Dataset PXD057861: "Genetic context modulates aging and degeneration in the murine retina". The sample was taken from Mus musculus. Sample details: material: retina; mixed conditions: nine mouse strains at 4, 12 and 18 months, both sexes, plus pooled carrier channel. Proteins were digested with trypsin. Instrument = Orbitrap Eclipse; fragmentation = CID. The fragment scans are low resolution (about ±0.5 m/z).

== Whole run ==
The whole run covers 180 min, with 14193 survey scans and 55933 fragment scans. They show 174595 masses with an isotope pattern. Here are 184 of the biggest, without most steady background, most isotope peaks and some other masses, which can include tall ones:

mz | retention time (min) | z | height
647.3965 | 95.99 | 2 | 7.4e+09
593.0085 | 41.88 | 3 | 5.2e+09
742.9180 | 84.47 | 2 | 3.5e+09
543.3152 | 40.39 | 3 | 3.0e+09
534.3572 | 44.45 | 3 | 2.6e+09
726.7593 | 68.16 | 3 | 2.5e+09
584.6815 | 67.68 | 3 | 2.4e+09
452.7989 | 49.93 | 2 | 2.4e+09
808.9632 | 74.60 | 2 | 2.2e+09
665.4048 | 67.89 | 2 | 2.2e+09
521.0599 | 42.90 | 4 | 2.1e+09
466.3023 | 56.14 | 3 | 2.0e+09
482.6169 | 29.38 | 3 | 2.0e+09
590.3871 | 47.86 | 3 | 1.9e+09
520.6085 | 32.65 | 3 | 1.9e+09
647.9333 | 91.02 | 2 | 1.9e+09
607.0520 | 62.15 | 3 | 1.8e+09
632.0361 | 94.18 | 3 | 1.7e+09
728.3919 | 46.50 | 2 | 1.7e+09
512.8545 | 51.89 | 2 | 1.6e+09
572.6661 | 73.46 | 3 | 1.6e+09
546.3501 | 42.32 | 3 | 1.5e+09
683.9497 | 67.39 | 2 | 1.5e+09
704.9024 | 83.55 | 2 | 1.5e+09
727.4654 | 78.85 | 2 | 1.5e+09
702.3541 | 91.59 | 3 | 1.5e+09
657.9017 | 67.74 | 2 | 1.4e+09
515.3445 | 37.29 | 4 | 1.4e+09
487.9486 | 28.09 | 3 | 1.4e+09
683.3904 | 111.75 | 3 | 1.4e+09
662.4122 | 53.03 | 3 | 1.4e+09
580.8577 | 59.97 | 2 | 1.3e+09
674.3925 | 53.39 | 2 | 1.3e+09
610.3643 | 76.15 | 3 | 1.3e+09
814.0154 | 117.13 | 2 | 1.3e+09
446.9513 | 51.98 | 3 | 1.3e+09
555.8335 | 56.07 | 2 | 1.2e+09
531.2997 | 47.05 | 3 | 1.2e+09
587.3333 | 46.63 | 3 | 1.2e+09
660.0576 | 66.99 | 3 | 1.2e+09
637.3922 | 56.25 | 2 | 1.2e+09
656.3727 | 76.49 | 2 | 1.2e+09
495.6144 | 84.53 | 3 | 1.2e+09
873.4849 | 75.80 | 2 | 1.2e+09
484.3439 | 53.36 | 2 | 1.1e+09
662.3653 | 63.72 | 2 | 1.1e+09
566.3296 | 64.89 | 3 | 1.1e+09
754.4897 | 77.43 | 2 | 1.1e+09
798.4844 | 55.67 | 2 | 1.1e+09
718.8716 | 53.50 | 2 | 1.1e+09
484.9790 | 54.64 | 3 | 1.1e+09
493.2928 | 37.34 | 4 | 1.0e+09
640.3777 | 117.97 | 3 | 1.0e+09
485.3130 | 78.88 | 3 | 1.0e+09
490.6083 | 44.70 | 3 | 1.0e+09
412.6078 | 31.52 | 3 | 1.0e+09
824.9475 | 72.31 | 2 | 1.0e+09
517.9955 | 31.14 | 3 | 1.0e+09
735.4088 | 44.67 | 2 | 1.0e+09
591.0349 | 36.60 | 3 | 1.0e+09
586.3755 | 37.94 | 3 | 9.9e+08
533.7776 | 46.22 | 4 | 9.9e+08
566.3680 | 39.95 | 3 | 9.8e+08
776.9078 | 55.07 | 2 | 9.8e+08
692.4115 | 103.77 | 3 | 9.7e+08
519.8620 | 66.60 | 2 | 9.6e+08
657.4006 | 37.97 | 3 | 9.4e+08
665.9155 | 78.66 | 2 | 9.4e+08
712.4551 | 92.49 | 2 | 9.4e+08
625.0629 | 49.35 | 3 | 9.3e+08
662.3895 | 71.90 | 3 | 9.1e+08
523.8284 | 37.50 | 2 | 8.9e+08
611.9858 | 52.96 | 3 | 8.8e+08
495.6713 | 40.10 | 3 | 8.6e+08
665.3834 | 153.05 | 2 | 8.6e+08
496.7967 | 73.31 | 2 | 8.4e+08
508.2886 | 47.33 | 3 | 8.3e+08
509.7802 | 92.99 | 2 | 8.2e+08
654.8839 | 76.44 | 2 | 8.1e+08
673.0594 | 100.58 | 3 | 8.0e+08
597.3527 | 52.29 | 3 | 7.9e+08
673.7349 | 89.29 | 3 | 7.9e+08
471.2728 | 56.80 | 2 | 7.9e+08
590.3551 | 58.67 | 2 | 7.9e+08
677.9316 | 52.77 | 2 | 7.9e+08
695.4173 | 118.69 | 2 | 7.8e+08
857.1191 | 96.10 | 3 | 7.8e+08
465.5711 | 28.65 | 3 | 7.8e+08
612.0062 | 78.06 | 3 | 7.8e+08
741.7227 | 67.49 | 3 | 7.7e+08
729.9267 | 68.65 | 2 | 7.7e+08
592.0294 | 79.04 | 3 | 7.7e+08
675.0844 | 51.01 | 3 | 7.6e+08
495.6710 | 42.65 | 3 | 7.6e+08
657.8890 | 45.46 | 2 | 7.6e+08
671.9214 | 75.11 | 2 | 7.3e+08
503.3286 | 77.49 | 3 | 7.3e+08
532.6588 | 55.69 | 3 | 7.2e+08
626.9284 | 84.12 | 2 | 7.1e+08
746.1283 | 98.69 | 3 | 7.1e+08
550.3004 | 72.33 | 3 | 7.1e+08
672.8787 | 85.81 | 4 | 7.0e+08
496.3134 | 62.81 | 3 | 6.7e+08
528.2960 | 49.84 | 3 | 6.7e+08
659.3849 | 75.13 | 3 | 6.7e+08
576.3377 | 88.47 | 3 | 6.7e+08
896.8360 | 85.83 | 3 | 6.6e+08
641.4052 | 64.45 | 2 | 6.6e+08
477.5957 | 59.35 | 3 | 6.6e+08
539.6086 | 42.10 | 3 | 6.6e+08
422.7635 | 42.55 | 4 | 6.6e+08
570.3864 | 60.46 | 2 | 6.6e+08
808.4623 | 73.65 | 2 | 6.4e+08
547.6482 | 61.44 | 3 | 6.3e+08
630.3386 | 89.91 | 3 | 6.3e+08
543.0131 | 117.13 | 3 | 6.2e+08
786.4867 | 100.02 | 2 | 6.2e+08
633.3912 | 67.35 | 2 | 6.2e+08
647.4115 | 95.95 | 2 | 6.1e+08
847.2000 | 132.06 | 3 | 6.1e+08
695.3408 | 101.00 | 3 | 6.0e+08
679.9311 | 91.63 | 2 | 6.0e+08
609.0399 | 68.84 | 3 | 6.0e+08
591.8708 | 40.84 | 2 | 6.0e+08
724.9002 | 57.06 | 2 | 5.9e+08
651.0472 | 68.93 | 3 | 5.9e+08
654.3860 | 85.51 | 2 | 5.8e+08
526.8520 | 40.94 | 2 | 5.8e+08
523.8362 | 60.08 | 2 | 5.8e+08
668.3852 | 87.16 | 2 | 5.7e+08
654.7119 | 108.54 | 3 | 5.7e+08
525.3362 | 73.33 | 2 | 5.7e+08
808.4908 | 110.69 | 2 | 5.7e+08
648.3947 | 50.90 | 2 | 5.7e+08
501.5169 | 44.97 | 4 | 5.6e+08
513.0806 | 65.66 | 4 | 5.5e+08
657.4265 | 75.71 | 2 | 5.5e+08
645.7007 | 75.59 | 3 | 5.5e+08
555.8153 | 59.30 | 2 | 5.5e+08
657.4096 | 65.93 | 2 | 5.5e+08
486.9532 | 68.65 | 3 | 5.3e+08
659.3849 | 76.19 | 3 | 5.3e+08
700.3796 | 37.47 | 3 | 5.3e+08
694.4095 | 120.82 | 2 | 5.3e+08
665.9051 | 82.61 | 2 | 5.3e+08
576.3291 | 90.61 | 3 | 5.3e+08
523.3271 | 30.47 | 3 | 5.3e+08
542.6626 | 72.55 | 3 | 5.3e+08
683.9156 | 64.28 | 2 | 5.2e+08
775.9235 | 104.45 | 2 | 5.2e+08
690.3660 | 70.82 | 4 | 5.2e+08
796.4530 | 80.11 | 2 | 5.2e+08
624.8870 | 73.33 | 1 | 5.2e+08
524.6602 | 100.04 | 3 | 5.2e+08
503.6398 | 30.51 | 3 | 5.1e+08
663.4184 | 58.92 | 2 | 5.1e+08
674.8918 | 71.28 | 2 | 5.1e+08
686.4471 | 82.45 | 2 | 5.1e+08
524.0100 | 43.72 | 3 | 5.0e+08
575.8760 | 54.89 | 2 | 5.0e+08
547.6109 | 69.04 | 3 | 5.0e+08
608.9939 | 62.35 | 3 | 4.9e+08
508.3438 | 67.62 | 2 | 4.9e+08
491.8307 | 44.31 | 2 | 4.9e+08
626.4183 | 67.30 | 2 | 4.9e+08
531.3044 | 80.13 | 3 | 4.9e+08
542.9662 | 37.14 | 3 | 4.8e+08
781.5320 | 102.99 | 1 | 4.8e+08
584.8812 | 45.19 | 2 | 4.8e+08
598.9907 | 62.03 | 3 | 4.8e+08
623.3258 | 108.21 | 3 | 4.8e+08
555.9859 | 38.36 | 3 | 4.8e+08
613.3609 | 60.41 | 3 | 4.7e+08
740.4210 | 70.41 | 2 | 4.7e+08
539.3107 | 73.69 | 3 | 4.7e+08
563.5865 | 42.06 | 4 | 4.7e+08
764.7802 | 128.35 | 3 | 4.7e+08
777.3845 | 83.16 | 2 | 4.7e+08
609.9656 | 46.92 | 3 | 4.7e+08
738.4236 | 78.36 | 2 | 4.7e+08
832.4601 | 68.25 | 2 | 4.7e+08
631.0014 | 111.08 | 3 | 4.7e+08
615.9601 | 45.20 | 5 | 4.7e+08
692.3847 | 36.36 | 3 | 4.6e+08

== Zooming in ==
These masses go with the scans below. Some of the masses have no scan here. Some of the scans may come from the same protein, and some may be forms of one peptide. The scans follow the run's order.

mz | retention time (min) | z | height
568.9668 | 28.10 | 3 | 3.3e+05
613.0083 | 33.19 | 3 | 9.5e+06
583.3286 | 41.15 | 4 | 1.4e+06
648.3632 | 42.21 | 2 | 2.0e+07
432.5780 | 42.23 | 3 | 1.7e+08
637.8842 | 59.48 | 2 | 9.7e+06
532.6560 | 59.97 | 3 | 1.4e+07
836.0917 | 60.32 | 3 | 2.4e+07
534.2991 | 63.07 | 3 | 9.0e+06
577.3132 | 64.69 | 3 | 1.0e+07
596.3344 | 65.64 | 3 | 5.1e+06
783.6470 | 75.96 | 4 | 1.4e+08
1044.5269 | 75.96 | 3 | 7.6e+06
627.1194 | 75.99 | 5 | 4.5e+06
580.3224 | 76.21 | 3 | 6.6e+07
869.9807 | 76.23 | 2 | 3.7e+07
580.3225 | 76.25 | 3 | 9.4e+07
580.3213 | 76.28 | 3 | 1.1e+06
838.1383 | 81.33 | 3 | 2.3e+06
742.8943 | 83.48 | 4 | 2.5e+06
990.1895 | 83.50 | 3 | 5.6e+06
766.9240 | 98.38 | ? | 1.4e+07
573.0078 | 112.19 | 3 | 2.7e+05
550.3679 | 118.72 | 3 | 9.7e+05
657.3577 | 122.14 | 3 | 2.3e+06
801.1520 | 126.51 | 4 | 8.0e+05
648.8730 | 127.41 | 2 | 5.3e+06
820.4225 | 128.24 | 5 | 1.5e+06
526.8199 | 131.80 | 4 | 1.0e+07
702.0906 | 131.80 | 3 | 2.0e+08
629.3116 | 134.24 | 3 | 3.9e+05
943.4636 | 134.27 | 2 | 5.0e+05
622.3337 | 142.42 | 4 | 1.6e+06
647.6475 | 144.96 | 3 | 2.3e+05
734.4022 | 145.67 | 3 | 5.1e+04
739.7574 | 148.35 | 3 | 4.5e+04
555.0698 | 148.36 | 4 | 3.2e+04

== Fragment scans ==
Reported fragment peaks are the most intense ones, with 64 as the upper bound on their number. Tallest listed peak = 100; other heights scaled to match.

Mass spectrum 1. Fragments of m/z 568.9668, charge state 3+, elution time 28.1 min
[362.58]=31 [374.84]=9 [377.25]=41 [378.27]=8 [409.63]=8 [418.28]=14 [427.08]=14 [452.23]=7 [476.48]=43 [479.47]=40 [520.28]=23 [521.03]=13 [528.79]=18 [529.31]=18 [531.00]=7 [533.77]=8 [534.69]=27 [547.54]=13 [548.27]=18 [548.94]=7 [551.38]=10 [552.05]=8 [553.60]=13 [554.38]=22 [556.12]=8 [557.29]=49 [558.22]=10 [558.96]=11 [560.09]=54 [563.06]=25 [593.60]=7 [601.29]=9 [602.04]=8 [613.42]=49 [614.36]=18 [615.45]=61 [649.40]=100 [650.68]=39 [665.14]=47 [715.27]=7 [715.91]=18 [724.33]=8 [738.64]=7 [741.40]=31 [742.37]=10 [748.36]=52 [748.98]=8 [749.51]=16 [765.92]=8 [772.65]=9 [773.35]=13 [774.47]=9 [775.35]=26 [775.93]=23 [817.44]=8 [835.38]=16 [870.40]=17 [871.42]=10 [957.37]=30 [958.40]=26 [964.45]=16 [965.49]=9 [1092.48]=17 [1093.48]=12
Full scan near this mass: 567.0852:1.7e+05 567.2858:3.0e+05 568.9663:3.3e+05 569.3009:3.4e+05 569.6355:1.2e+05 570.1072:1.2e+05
Putative peptide: (tmtpro)-SGAEVSEQHVTTR - confident, 99%
Identified fragments: 649.40: b4, 615.45: b9 2+, 748.36: b5, 613.42: y5, 665.14: b10 2+, 476.48: y4, 377.25: y3, 479.47: y8 2+, 741.40: y6, 957.37: y8, 563.06: precursor-H2O 3+, 520.28: b3, 528.79: y9 2+, 614.36: y5 13C, 1092.48: b8, 870.40: y7, 835.38: b6, 964.45: b7, 418.28: b6 2+, 1093.48: b8 13C, 871.42: y7 13C, 742.37: y6 13C, 965.49: b7 13C, 765.92: b12 2+, 817.44: b6-H2O, 378.27: y3 13C, 593.60: y10 2+, 715.27: b11 2+

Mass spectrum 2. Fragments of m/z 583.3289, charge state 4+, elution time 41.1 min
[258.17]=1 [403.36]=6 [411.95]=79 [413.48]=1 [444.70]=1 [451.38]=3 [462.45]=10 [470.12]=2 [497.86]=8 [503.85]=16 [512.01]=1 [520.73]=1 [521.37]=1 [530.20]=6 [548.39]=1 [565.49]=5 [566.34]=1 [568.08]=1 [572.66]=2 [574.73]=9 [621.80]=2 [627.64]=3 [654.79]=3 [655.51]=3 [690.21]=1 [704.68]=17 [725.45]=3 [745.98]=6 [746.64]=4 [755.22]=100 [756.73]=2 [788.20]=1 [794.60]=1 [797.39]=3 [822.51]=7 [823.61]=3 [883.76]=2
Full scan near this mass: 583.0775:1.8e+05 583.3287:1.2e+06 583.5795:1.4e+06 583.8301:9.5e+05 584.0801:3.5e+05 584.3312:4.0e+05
Putative peptide: (tmtpro)-RELHGQSPVVTPC(cam)NK(tmtpro) - confident, 99%
Identified fragments: 755.22: b11 2+, 411.95: y4 2+, 704.68: b10 2+, 503.85: b11 3+, 462.45: y5 2+, 565.49: y2, 725.45: y3, 451.38: y1, 566.34: y2 13C

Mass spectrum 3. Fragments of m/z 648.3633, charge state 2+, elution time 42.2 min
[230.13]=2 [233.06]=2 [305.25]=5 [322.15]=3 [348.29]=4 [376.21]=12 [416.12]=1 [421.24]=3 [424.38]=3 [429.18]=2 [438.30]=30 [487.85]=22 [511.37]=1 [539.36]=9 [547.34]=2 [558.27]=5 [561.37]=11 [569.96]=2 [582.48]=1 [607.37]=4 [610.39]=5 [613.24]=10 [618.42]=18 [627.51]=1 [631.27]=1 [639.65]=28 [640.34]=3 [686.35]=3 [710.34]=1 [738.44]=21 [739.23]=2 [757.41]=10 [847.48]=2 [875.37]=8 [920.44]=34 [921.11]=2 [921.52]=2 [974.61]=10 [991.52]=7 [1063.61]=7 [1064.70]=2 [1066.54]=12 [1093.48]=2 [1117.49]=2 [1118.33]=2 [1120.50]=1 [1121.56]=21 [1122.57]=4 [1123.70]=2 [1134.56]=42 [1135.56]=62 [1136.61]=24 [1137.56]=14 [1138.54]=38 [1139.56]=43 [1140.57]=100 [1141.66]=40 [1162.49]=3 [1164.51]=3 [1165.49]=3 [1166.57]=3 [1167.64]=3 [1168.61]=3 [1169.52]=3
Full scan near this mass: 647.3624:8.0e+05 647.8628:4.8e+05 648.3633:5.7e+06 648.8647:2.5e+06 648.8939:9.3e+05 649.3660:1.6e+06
Putative peptide: (tmtpro)-AYAQHVFR - confident, 99%
Identified fragments: 920.44: y7, 438.30: b5 2+, 639.65: precursor-H2O 2+, 487.85: b6 2+, 1121.56: b7, 738.44: b4, 376.21: b1, 561.37: b7 2+, 757.41: y6, 974.61: b6, 539.36: b2, 875.37: b5, 610.39: b3, 558.27: y4, 305.25: y2-NH3, 1122.57: b7 13C, 348.29: a1, 686.35: y5, 421.24: y3, 322.15: y2

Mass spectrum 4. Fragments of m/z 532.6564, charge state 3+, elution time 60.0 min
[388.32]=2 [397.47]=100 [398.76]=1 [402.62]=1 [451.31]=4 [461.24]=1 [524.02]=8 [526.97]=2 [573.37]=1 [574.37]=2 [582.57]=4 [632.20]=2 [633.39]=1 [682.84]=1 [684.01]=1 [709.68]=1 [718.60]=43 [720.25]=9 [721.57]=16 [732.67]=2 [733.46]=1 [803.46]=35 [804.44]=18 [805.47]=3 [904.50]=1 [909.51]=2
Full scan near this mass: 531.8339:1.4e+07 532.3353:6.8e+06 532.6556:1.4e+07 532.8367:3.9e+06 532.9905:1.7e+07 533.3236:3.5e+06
Putative peptide: (tmtpro)-GVINDWRK(tmtpro) - probable, 95%
Identified fragments: 397.47: y3 2+, 803.46: b5, 804.44: b5 13C, 451.31: y1

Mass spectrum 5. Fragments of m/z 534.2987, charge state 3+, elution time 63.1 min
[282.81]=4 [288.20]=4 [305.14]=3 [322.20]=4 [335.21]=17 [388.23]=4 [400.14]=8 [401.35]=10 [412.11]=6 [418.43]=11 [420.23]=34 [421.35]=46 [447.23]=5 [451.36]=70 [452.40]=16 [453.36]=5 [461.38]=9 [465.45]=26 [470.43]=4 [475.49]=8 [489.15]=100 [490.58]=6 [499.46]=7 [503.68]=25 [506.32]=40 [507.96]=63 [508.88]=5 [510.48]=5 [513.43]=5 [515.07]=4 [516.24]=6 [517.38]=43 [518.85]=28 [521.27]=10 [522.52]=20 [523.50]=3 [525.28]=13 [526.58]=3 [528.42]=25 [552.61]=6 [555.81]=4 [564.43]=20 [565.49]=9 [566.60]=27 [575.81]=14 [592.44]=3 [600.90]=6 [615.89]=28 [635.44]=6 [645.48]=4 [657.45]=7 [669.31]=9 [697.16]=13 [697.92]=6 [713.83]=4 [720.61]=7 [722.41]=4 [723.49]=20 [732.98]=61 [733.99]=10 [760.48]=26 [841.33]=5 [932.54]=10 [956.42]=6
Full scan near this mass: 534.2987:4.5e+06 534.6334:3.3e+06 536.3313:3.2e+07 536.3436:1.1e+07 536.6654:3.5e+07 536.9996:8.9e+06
Putative peptide: (tmtpro)-IVQDGDHMIIR - confident, 99%
Identified fragments: 489.15: a2, 421.35: y7 2+, 517.38: b2, 760.48: b4, 528.42: precursor-H2O 3+, 335.21: y5 2+, 418.43: b1, 932.54: b6, 401.35: y3, 669.31: y5, 499.46: b2-H2O, 657.45: b9 2+, 600.90: b8 2+, 956.42: y8, 841.33: y7, 288.20: y2, 645.48: b3

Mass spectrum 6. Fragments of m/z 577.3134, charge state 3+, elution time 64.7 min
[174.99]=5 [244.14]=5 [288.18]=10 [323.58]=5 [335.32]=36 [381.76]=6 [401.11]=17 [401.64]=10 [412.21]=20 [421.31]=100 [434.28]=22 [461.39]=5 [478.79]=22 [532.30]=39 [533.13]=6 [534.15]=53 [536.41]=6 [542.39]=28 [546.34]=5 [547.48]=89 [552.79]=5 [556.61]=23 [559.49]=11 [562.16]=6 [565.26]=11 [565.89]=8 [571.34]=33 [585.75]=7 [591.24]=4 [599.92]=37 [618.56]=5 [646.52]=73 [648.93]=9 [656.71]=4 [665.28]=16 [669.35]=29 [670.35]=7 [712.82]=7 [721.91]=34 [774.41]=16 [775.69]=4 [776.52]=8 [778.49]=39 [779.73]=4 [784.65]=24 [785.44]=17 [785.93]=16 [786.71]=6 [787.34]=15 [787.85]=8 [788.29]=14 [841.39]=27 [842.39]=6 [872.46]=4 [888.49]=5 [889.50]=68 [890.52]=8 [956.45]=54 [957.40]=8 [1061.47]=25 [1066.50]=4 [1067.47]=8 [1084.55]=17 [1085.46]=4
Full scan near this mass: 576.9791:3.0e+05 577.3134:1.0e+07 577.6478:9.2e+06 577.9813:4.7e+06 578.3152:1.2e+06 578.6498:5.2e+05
Relative to scan 5, the neutral mass is about 129.04 Da heavier. The peaks in common include scan 5's y2, y5, y5 2+, y7, y7 2+ and y8. Moved by the same mass: scan 5's b1 to 547.48 (b2 here), b2 to 646.52 (b3 here), b3 to 774.41 (b4 here), b4 to 889.50 (b5 here), b6 to 1061.47 (b7 here).
Putative peptide: (tmtpro)-EIVQDGDHMIIR - confident, 99%
Identified fragments: 421.31: y7 2+, 547.48: b2, 646.52: b3, 889.50: b5, 956.45: y8, 778.49: b11 2+, 532.30: y4, 599.92: b8 2+, 335.32: y5 2+, 721.91: b10 2+, 571.34: precursor-H2O 3+, 669.35: y5, 841.39: y7, 1061.47: b7, 434.28: b1, 478.79: y8 2+, 412.21: y7-H2O 2+, 1084.55: y9, 665.28: b9 2+, 774.41: b4, 288.18: y2, 648.93: y11 2+, 890.52: b5 13C, 1067.47: y9-NH3, 957.40: y8 13C, 670.35: y5 13C, 712.82: b10-H2O 2+, 842.39: y7 13C, 533.13: y4 13C, 174.99: y1, 872.46: b5-NH3, 1085.46: y9 13C, 1066.50: y9-H2O

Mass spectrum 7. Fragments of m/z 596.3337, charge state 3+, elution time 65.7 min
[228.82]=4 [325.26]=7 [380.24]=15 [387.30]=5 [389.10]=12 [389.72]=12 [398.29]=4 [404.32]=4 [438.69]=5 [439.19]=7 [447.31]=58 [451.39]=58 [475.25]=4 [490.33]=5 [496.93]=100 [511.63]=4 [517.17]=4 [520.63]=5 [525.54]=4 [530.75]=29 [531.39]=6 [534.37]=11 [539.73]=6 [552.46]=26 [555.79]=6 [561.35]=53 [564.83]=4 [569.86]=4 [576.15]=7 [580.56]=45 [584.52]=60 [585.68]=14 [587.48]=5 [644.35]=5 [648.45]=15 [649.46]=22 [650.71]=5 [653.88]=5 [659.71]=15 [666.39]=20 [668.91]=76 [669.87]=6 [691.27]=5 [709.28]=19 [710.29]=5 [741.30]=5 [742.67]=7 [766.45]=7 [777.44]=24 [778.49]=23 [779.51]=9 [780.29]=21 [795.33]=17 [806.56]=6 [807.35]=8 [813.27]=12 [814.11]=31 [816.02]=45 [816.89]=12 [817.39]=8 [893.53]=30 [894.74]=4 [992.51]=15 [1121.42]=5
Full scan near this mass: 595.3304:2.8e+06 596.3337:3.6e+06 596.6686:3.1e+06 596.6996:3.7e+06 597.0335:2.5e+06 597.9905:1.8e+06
Putative peptide: (tmtpro)-GESAMLVENTK(tmtpro) - confident, 99%
Identified fragments: 496.93: b7 2+, 668.91: b10 2+, 447.31: b6 2+, 451.39: y1, 561.35: b8 2+, 893.53: b6, 552.46: y2, 777.44: y4-H2O, 780.29: b5, 666.39: y3, 795.33: y4, 992.51: b7, 648.45: y3-H2O, 534.37: y2-H2O, 569.86: y7 2+, 398.29: y4 2+

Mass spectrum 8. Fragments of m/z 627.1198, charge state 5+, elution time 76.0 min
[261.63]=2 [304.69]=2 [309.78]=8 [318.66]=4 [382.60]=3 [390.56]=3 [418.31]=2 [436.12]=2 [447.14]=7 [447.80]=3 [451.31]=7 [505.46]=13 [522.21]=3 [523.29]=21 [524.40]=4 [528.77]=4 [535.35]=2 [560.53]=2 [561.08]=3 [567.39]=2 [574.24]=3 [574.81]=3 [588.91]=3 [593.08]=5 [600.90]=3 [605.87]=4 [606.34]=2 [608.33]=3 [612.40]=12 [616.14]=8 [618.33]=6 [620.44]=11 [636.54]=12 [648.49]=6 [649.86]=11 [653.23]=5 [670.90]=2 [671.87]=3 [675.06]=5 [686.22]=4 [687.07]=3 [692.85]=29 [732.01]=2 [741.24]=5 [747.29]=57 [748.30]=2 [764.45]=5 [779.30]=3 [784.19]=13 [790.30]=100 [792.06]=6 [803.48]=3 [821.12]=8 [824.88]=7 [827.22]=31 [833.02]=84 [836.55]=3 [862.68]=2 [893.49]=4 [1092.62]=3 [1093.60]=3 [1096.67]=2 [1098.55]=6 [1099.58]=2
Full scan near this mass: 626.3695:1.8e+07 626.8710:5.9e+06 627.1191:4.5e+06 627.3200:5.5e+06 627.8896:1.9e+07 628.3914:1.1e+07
Putative peptide: (tmtpro)-MSIQEYELIHQDK(tmtpro)EDESC(cam)LR - confident, 99%
Identified fragments: 790.30: y16 3+, 833.02: y17 3+, 747.29: y15 3+, 692.85: y14 3+, 523.29: b2, 505.46: b2-H2O, 636.54: b3, 612.40: y12 3+, 649.86: y13 3+ or b8 2+, 764.45: b4, 893.49: b5, 524.40: b2 13C, 779.30: y6, 535.35: y4

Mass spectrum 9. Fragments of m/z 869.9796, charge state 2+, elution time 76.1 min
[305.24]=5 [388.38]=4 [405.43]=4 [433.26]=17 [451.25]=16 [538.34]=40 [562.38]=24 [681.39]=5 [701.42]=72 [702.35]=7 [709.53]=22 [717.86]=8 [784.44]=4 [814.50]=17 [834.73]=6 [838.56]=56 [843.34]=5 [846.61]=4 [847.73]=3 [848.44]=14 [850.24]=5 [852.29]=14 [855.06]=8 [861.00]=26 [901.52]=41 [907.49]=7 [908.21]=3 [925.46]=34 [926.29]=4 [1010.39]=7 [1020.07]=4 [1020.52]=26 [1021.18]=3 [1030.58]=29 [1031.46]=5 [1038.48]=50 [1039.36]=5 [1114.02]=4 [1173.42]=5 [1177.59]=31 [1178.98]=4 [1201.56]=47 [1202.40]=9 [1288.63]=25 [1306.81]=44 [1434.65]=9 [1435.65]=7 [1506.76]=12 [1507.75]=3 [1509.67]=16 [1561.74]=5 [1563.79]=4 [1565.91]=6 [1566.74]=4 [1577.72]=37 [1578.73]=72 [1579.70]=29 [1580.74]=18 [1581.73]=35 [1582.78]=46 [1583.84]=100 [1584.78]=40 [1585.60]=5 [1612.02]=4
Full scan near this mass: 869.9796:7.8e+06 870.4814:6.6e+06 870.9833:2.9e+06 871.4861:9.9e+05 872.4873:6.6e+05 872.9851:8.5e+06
Putative peptide: (tmtpro)-QEFESIYSK(tmtpro) - confident, 99%
Identified fragments: 701.42: y3, 838.56: b4, 1038.48: b6, 1201.56: b7, 1306.81: y8, 901.52: y5, 538.34: y2, 925.46: b5, 1177.59: y7, 1030.58: y6, 861.00: precursor-H2O 2+, 1020.52: b6-H2O, 1288.63: b8, 562.38: b2, 709.53: b3, 814.50: y4, 433.26: b1, 451.25: y1, 1202.40: b7 13C, 702.35: y3 13C, 907.49: b5-H2O, 681.39: a3, 1039.36: b6 13C, 1031.46: y6 13C, 926.29: b5 13C

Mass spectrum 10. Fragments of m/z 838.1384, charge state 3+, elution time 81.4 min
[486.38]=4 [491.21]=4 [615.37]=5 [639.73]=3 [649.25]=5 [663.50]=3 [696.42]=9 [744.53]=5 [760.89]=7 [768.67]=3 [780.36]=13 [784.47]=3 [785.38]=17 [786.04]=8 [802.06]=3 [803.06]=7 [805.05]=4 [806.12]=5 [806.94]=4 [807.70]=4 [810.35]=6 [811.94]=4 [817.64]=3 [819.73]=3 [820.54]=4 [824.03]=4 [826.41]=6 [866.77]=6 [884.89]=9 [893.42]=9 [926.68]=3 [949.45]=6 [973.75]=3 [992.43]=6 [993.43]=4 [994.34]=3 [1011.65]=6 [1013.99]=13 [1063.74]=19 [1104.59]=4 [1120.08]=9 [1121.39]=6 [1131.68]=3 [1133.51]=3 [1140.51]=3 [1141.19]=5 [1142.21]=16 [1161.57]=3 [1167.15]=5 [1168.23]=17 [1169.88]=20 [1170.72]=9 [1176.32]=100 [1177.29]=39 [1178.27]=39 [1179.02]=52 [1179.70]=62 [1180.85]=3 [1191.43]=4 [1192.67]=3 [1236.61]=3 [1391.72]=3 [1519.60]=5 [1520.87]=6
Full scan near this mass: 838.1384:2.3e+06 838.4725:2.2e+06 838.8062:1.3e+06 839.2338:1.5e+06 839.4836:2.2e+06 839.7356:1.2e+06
Relative to scan 7, the neutral mass is about 725.41 Da heavier. Shared peaks include scan 7's b5, b6 and b7. Shifted by that mass, divided by the ion's charge: that scan's y1 to 1176.32 (y7 here), y3 to 1391.72 (y9 here), y4 to 1520.87 (y10 here), y4 2+ to 760.89 (y10 2+ here).
Putative peptide: (tmtpro)-GESAMLVENTK(tmtpro)EEVIVR - confident, 99%
Identified fragments: 1176.32: y7, 1177.29: y7 13C, 1169.88: b16 2+, 1063.74: b14 2+, 1013.99: b13 2+, 780.36: b5, 1120.08: b15 2+, 884.89: b11 2+, 696.42: y9 2+, 893.42: b6, 760.89: y10 2+, 1011.65: y15 2+, 1520.87: y10, 949.45: b12 2+, 992.43: b7, 810.35: y11 2+, 649.25: b4, 744.53: y6, 615.37: y5, 486.38: y4, 993.43: b7 13C, 491.21: b2, 1391.72: y9

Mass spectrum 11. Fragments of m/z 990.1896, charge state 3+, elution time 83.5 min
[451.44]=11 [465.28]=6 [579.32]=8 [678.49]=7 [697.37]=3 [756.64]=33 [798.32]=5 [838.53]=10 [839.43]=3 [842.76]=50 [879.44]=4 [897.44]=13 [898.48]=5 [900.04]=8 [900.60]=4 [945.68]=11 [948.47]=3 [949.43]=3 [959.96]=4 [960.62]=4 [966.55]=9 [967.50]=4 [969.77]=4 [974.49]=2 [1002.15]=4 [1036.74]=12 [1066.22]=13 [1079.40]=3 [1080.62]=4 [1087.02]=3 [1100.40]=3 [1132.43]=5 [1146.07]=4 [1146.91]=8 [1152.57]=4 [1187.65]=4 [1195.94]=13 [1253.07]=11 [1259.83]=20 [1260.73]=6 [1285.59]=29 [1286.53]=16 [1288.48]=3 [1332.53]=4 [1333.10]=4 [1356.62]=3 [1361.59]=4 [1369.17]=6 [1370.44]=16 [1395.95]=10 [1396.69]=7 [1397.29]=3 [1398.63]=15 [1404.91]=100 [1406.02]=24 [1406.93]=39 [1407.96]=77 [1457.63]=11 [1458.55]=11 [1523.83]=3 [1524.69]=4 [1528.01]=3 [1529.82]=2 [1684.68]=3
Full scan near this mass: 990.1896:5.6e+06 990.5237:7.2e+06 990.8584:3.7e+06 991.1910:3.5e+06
Putative peptide: (tmtpro)-C(cam)MTTVSWDGDK(tmtpro)LQC(cam)VQK(tmtpro) - confident, 99%
Identified fragments: 842.76: y9 2+, 756.64: y7 2+, 1285.59: b8, 1259.83: b16 2+, 1286.53: b8 13C, 1066.22: b13 2+, 1195.94: b15 2+, 897.44: b5, 1036.74: y12 2+, 945.68: b11 2+, 1457.63: b10, 1253.07: y16 2+, 451.44: y1, 1458.55: b10 13C, 838.53: y4, 966.55: y5, 900.04: y10 2+, 579.32: y2, 678.49: y3, 465.28: b1, 798.32: b4, 898.48: b5 13C, 967.50: y5 13C, 1146.07: b14 2+, 879.44: b5-H2O, 1002.15: b12 2+, 1152.57: b7-H2O, 839.43: y4 13C, 948.47: y5-H2O, 697.37: b3

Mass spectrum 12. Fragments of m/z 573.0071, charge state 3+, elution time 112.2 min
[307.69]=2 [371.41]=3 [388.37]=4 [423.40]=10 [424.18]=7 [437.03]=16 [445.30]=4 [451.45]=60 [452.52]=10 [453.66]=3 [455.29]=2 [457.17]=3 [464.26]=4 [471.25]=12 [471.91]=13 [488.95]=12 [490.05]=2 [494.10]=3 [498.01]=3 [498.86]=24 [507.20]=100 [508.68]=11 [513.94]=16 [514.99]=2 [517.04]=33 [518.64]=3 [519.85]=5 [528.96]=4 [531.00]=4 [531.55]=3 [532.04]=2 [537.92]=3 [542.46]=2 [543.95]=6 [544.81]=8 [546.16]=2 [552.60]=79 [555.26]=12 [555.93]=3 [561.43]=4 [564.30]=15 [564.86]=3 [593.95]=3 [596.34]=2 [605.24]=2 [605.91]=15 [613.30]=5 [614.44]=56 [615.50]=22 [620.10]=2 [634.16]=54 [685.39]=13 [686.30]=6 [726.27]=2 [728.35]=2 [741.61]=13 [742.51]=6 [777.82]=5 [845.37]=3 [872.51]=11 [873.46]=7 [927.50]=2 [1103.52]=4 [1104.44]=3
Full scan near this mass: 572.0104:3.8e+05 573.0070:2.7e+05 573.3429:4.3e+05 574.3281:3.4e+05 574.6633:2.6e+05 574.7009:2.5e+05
Putative peptide: (tmtpro)-LLPIMC(cam)AYK(tmtpro) - confident, 99%
Identified fragments: 552.60: b7 2+, 451.45: y1, 614.44: y2, 634.16: b8 2+, 517.04: b6 2+, 615.50: y2 13C, 437.03: b5 2+, 741.61: b4, 685.39: y3, 488.95: y5 2+, 872.51: b5, 452.52: y1 13C, 423.40: y4 2+, 873.46: b5 13C, 686.30: y3 13C, 742.51: b4 13C, 531.55: b2, 371.41: b4 2+, 845.37: y4, 593.95: y7 2+

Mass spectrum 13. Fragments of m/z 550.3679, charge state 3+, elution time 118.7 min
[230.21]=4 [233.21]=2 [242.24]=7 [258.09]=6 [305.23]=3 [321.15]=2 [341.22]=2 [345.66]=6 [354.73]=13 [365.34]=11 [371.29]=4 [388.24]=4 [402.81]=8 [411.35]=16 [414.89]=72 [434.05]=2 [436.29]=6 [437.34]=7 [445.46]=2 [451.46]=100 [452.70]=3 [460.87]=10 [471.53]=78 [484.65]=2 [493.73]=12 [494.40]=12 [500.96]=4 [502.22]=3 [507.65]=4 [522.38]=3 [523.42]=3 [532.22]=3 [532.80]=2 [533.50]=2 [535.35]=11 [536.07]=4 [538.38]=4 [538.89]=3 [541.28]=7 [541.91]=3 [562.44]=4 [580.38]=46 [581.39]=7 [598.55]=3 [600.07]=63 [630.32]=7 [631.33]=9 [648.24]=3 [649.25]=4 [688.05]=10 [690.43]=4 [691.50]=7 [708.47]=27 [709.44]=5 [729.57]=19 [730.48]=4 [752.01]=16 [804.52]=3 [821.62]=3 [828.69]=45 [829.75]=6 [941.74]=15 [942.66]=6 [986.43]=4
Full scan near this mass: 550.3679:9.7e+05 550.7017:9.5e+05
Putative peptide: (tmtpro)-ILVVVLQEK(tmtpro) - confident, 99%
Identified fragments: 451.46: y1, 471.53: b6 2+, 414.89: b5 2+, 600.07: b8 2+, 580.38: y2, 828.69: b5, 708.47: y3, 729.57: b4, 411.35: y4 2+, 941.74: b6, 354.73: y3 2+, 535.35: b7 2+, 365.34: b4 2+, 460.87: y5 2+, 581.39: y2 13C, 829.75: b5 13C, 942.66: b6 13C, 709.44: y3 13C, 690.43: y3-H2O, 562.44: y2-H2O, 730.48: b4 13C, 821.62: y4

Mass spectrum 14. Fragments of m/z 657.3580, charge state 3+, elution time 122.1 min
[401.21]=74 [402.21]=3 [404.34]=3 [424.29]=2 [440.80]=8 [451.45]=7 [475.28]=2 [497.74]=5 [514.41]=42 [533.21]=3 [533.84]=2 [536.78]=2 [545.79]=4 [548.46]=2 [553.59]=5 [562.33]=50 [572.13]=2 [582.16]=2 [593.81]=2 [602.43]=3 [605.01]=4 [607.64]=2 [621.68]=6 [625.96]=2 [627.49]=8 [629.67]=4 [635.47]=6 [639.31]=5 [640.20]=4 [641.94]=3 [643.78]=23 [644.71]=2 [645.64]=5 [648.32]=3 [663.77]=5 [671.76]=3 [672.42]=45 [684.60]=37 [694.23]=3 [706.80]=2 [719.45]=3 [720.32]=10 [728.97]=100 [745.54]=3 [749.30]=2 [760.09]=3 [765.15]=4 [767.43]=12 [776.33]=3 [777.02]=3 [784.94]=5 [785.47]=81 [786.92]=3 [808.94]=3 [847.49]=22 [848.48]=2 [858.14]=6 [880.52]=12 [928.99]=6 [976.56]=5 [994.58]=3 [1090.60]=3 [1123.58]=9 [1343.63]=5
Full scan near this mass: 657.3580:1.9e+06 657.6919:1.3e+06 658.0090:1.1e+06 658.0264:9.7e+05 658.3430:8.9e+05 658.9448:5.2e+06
Putative peptide: (tmtpro)-VESFLNEYGLLPER - confident, 99%
Identified fragments: 728.97: b10 2+, 785.47: b11 2+, 401.21: y3, 562.33: b7 2+, 672.42: b9 2+, 514.41: y4, 684.60: y6, 643.78: b8 2+, 847.49: y7, 880.52: b5, 767.43: b4, 720.32: b10-H2O 2+ or b10-NH3 2+, 1123.58: b7, 627.49: y5, 1343.63: b9, 545.79: y9 2+, 1090.60: y9, 994.58: b6, 402.21: y3 13C, 404.34: b1, 719.45: y12 2+, 424.29: y7 2+, 848.48: y7 13C

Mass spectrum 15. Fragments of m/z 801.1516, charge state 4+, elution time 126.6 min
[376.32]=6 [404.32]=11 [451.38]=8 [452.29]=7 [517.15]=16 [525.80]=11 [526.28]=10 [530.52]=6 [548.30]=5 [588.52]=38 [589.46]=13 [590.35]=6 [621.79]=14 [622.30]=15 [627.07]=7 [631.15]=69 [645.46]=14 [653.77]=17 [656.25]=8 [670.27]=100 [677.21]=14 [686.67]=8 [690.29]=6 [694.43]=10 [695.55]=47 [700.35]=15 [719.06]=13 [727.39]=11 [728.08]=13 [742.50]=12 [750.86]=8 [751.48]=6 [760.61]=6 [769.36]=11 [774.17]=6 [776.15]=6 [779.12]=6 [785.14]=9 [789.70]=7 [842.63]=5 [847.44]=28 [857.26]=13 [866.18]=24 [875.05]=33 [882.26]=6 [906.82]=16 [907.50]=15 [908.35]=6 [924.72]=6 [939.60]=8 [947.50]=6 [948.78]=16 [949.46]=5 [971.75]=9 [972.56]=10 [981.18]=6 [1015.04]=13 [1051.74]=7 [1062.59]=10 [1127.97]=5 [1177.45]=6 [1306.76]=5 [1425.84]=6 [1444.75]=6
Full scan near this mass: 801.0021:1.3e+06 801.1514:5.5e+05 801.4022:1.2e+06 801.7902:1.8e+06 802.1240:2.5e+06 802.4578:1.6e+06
Putative peptide: (tmtpro)-VLAPDFDDEFDDEEPLPAIGTC(cam)K(tmtpro) - confident, 99%
Identified fragments: 631.15: y9 2+, 695.55: y10 2+, 588.52: b3, 875.05: y13 2+, 866.18: y13-H2O 2+, 906.82: b13 2+, 948.78: y14 2+, 589.46: b3 13C, 525.80: y7 2+, 404.32: b1, 727.39: b10 2+, 769.36: y4, 694.43: y3-H2O, 1062.59: b7, 971.75: b14 2+, 785.14: b11 2+, 451.38: y1, 939.60: y14-H2O 2+, 1425.84: a10, 376.32: a1, 1177.45: b8, 947.50: b6, 776.15: b11-H2O 2+, 1127.97: y17 2+, 842.63: b12 2+, 1306.76: b9

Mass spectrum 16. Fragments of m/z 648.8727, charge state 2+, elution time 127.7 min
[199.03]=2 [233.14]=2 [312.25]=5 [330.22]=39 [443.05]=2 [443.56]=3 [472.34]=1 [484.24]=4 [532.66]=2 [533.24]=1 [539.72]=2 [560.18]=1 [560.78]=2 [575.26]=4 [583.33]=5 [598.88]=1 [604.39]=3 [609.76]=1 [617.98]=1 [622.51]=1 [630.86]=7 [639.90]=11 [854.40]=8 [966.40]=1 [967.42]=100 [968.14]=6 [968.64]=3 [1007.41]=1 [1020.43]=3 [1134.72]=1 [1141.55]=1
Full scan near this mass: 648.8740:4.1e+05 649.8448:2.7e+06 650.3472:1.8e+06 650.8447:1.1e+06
Putative peptide: (tmtpro)-FSTDVLPTL - confident, 99%
Identified fragments: 967.42: b6, 330.22: y3, 639.90: precursor-H2O 2+, 854.40: b5, 312.25: y3-H2O, 233.14: y2

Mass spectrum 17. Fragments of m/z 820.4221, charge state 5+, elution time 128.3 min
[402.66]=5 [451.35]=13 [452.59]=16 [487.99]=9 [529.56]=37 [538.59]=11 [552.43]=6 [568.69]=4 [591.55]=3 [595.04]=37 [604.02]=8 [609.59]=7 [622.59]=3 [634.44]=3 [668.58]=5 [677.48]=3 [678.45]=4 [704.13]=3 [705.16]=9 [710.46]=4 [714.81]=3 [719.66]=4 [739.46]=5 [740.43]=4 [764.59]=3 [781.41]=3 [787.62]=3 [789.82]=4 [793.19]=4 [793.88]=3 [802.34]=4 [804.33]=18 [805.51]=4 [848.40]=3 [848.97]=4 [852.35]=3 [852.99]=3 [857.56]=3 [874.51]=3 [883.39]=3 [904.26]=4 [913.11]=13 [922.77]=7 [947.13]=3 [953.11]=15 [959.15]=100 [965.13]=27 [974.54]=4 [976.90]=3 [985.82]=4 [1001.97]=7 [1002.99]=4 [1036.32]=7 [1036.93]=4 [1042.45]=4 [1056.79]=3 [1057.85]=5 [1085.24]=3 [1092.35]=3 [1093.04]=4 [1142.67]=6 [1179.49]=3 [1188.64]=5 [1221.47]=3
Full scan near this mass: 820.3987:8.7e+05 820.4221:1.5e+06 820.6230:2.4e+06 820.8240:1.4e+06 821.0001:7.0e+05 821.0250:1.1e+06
Putative peptide: (tmtpro)-VTEAVVATMPEGLTPDLVQEAC(cam)ESELNEATGTK(tmtpro) - probable, 90%
Identified fragments: 804.33: b5, 452.59: b6 2+, 451.35: y1, 538.59: b8 2+, 705.16: b4, 487.99: b7 2+, 552.43: y2, 1188.64: b9-H2O, 710.46: y4, 805.51: b5 13C, 974.54: b7, 634.44: b3, 781.41: y5

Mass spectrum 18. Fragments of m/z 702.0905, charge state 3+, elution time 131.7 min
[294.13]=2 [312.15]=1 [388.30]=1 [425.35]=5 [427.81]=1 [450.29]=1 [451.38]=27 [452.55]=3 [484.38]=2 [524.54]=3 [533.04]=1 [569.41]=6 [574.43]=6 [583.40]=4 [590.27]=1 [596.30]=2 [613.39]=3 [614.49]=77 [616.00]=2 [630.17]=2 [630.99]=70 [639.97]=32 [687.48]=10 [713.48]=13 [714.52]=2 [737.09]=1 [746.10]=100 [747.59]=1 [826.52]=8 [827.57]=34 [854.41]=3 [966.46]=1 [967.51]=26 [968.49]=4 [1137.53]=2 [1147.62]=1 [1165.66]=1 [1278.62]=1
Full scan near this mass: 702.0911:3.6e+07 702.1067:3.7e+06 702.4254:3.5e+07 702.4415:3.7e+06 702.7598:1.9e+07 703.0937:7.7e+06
Putative peptide: (tmtpro)-FSTDVLPTLLVYK(tmtpro) - confident, 99%
Identified fragments: 746.10: b11 2+, 614.49: y2, 630.99: b9-H2O 2+, 639.97: b9 2+, 451.38: y1, 967.51: b6, 713.48: y3, 687.48: b10-H2O 2+, 826.52: y4, 569.41: y7 2+, 574.43: b8-H2O 2+, 968.49: b6 13C, 583.40: b8 2+, 854.41: b5, 452.55: y1 13C, 714.52: y3 13C, 484.38: b6 2+, 1165.66: b8

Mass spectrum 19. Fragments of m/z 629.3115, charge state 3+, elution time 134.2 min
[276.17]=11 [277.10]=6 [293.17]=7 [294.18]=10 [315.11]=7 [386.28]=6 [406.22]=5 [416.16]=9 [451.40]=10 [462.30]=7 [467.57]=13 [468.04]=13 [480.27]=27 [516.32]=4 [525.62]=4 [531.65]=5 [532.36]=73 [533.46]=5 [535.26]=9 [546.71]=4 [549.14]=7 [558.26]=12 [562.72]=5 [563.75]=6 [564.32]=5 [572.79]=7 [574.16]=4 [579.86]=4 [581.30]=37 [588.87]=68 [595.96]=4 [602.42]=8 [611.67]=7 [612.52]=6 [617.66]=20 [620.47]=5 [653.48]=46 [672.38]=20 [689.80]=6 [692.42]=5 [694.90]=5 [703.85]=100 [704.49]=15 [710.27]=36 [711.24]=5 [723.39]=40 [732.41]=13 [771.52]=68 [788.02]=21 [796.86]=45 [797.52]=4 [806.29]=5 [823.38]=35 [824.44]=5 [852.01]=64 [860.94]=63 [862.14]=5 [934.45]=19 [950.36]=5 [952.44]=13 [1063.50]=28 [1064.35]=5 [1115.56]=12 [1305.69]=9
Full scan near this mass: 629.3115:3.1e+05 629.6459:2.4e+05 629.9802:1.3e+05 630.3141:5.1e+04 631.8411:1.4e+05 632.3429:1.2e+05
Putative peptide: (tmtpro)-YGFVYELETGEQF - confident, 99%
Identified fragments: 703.85: b9 2+, 532.36: b6 2+, 771.52: b4, 588.87: b7 2+, 852.01: b12-H2O 2+, 860.94: b12 2+, 653.48: b8 2+, 796.86: b11 2+, 723.39: b10-H2O 2+, 581.30: y5, 710.27: y6, 823.38: y7, 1063.50: b6, 480.27: y4, 788.02: b11-H2O 2+, 672.38: b3, 934.45: b5, 952.44: y8, 732.41: b10 2+, 1115.56: y9, 276.17: y2-H2O, 294.18: y2, 1305.69: b8, 462.30: y4-H2O, 711.24: y6 13C, 1064.35: b6 13C, 694.90: b9-H2O 2+, 824.44: y7 13C, 564.32: y5-NH3, 406.22: y3-NH3, 579.86: b7-H2O 2+

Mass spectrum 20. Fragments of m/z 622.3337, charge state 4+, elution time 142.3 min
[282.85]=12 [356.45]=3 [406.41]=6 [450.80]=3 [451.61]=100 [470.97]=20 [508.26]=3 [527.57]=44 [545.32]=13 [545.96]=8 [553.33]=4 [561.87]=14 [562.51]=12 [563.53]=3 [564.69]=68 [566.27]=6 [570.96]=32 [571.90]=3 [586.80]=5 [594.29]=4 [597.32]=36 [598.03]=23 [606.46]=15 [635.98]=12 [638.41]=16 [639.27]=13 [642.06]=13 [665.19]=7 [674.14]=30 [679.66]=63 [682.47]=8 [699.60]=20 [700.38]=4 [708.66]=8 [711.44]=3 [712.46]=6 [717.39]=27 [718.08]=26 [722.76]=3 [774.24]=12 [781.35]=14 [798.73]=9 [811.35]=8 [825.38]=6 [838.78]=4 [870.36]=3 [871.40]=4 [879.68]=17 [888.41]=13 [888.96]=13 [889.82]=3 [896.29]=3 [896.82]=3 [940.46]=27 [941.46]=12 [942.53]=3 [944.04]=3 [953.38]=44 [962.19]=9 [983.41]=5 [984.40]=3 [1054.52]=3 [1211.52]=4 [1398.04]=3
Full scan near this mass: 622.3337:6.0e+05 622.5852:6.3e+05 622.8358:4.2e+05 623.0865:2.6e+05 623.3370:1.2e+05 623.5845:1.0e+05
Putative peptide: (tmtpro)-FTEEELSAWYQSFLK(tmtpro) - confident, 99%
Identified fragments: 451.61: y1, 564.69: y2, 527.57: b6 2+, 953.38: b13-H2O 2+, 597.32: b8-H2O 2+, 570.96: b7 2+, 674.14: y8 2+, 940.46: b5, 717.39: y9 2+, 470.97: b5 2+, 699.60: b9 2+, 879.68: b12-H2O 2+, 638.41: y7 2+, 606.46: b8 2+, 781.35: b10 2+, 888.41: b12 2+, 282.85: y2 2+, 774.24: y10 2+, 941.46: b5 13C, 962.19: b13 2+, 798.73: y4, 682.47: b3, 708.66: y9-H2O 2+, 665.19: y8-H2O 2+, 838.78: y11 2+, 356.45: y3 2+, 1398.04: b9

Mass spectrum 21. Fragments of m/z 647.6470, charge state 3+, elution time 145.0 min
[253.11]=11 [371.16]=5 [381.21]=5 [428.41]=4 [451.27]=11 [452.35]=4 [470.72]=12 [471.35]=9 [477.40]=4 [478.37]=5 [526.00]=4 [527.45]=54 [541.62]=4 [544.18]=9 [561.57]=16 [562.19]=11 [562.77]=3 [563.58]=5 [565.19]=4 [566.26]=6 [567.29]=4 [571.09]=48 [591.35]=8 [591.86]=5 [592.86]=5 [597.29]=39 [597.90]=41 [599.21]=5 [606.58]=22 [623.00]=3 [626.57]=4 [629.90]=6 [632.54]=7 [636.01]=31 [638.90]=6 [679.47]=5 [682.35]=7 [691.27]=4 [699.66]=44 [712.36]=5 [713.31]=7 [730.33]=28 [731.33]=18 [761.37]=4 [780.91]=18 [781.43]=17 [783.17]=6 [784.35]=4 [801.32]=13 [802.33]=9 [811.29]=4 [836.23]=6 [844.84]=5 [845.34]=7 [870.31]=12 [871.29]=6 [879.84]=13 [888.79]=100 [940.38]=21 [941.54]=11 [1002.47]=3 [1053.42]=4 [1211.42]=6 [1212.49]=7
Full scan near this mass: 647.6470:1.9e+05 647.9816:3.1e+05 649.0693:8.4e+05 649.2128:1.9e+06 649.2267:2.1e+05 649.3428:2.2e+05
Relative to scan 20, this peptide measures about 545.39 Da lighter. The peaks in common include scan 20's b5, b5 2+, b6 2+, b7 2+, b8 2+, b9 2+, b10 2+ and b12 2+. Shifted by that mass: scan 20's y4 to 253.11 (y2 here).
Putative peptide: (tmtpro)-FTEEELSAWYQSF - confident, 99%
Identified fragments: 888.79: b12 2+, 527.45: b6 2+, 571.09: b7 2+, 699.66: b9 2+, 597.29: b8-H2O 2+, 730.33: y5, 606.58: b8 2+, 940.38: b5, 780.91: b10 2+, 801.32: y6, 870.31: y7-H2O, 470.72: b5 2+, 941.54: b5 13C, 253.11: y2, 544.18: y4, 713.31: y5-NH3, 682.35: b3, 712.36: y5-H2O, 381.21: y3, 1053.42: b6, 811.29: b4

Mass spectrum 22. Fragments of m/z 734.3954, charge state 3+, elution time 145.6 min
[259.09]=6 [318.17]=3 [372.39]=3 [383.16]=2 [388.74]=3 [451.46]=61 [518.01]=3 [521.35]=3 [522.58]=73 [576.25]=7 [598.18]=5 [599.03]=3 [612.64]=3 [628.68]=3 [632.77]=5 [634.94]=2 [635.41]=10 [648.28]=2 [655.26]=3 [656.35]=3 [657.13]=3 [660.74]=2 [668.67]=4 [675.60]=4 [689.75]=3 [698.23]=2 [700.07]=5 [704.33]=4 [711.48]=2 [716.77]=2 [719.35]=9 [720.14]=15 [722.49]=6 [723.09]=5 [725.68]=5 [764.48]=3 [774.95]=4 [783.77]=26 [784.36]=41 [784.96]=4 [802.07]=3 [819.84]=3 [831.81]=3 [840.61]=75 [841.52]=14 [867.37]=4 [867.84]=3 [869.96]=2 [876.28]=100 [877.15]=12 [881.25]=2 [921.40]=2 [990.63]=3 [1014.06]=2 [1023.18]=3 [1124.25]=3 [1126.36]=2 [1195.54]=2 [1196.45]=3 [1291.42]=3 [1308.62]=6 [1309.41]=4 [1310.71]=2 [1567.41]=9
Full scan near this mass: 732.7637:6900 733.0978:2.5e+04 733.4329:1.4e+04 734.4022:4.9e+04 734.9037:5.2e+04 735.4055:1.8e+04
Putative peptide: TITFEQFQEALEELAK(tmtpro) - confident, 99%
Identified fragments: 876.28: b15 2+, 840.61: b14 2+, 522.58: y2, 451.46: y1, 784.36: b13 2+, 720.14: b6, 635.41: y3, 719.35: b12 2+, 1308.62: b11, 867.37: b7, 764.48: y4, 318.17: y3 2+, 1195.54: b10, 869.96: y12 2+

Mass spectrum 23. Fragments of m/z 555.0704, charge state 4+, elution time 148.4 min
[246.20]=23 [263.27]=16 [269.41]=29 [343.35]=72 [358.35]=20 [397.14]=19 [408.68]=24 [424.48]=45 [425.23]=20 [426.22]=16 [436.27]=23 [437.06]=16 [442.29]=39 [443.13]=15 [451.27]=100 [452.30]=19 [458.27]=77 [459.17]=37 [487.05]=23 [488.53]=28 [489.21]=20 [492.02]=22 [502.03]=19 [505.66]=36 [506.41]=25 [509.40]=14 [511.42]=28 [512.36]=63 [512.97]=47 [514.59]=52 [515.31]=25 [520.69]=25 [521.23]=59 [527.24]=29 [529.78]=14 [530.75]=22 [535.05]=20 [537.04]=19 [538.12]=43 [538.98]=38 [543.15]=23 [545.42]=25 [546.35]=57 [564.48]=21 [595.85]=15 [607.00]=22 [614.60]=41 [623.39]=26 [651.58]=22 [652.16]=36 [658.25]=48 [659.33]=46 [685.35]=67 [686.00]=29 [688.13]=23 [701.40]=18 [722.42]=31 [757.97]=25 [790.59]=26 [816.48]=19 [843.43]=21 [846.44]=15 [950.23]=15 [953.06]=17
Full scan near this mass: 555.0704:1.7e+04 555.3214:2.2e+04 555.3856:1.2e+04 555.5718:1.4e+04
Putative peptide: (tmtpro)-VVLAEVIQAFSAPENAVR - probable, 90%
Identified fragments: 343.35: y6 2+, 685.35: y6, 614.60: b9 2+, 652.16: y12 2+, 722.42: b11-H2O 2+, 688.13: b10 2+, 843.43: y8, 816.48: b5, 701.40: y13 2+

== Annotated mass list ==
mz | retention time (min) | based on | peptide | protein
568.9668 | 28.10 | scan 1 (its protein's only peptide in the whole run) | (tmtpro)-SGAEVSEQHVTTR | Rp1 (rests on one peptide)
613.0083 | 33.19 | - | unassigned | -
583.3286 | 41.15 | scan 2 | (tmtpro)-RELHGQSPVVTPC(cam)NK(tmtpro) | Cpsf6
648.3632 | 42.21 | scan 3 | (tmtpro)-AYAQHVFR | Rcvrn
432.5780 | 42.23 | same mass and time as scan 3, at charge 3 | (tmtpro)-AYAQHVFR | Rcvrn
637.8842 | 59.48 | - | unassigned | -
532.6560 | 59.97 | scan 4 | (tmtpro)-GVINDWRK(tmtpro) | Pdc
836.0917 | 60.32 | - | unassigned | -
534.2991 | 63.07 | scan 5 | (tmtpro)-IVQDGDHMIIR | Rbp1
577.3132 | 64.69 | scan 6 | (tmtpro)-EIVQDGDHMIIR | Rbp1
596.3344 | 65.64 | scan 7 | (tmtpro)-GESAMLVENTK(tmtpro) | Rtn4
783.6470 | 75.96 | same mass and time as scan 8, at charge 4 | (tmtpro)-MSIQEYELIHQDK(tmtpro)EDESC(cam)LR | Pdc
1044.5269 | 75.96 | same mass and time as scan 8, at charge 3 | (tmtpro)-MSIQEYELIHQDK(tmtpro)EDESC(cam)LR | Pdc
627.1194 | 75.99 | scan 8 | (tmtpro)-MSIQEYELIHQDK(tmtpro)EDESC(cam)LR | Pdc
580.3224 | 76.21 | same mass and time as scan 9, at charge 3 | (tmtpro)-QEFESIYSK(tmtpro) | Rcvrn
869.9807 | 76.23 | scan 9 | (tmtpro)-QEFESIYSK(tmtpro) | Rcvrn
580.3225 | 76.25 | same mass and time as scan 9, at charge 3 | (tmtpro)-QEFESIYSK(tmtpro) | Rcvrn
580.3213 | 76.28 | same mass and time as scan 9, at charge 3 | (tmtpro)-QEFESIYSK(tmtpro) | Rcvrn
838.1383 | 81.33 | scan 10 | (tmtpro)-GESAMLVENTK(tmtpro)EEVIVR | Rtn4
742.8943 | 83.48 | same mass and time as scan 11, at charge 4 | (tmtpro)-C(cam)MTTVSWDGDK(tmtpro)LQC(cam)VQK(tmtpro) | Rbp1
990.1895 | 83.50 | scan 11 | (tmtpro)-C(cam)MTTVSWDGDK(tmtpro)LQC(cam)VQK(tmtpro) | Rbp1
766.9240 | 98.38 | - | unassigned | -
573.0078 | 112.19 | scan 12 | (tmtpro)-LLPIMC(cam)AYK(tmtpro) | Pitpnm2
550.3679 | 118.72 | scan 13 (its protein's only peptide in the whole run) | (tmtpro)-ILVVVLQEK(tmtpro) | Bcas3 (rests on one peptide)
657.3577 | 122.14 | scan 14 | (tmtpro)-VESFLNEYGLLPER | Pdc
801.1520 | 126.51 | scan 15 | (tmtpro)-VLAPDFDDEFDDEEPLPAIGTC(cam)K(tmtpro) | Fnbp1
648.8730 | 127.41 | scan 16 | (tmtpro)-FSTDVLPTL | Pdc
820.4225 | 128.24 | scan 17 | (tmtpro)-VTEAVVATMPEGLTPDLVQEAC(cam)ESELNEATGTK(tmtpro) | Rtn4
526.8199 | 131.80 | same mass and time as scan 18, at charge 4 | (tmtpro)-FSTDVLPTLLVYK(tmtpro) | Pdc
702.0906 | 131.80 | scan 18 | (tmtpro)-FSTDVLPTLLVYK(tmtpro) | Pdc
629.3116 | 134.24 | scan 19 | (tmtpro)-YGFVYELETGEQF | Pdc
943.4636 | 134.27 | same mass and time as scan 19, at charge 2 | (tmtpro)-YGFVYELETGEQF | Pdc
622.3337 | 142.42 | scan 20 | (tmtpro)-FTEEELSAWYQSFLK(tmtpro) | Rcvrn
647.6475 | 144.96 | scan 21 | (tmtpro)-FTEEELSAWYQSF | Rcvrn
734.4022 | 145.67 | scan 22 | TITFEQFQEALEELAK(tmtpro) | Tppp
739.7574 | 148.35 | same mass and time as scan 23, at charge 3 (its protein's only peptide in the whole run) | (tmtpro)-VVLAEVIQAFSAPENAVR | Grcc10 (rests on one peptide)
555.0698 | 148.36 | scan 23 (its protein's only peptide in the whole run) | (tmtpro)-VVLAEVIQAFSAPENAVR | Grcc10 (rests on one peptide)

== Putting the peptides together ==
- Scans 3, 9, 20 and 21: 4 peptides of Recoverin (Rcvrn, P34057). These scans cover residues 23-37, 47-55 and 64-71 of its 202 residues.
- Scans 4, 8, 14, 16, 18 and 19: 6 peptides of Phosducin (Pdc, Q9QW08). These scans cover residues 24-31, 70-89, 109-121, 179-191 and 215-228 of its 244 residues.
- Scans 5, 6 and 11: 3 peptides of Retinol-binding protein 1 (Rbp1, Q00915). These scans cover residues 42-53 and 83-99 of its 135 residues.
- Scans 7, 10 and 17: 3 peptides of Reticulon-4 (Rtn4, Q99P72). These scans cover residues 294-310 and 516-548 of its 1162 residues.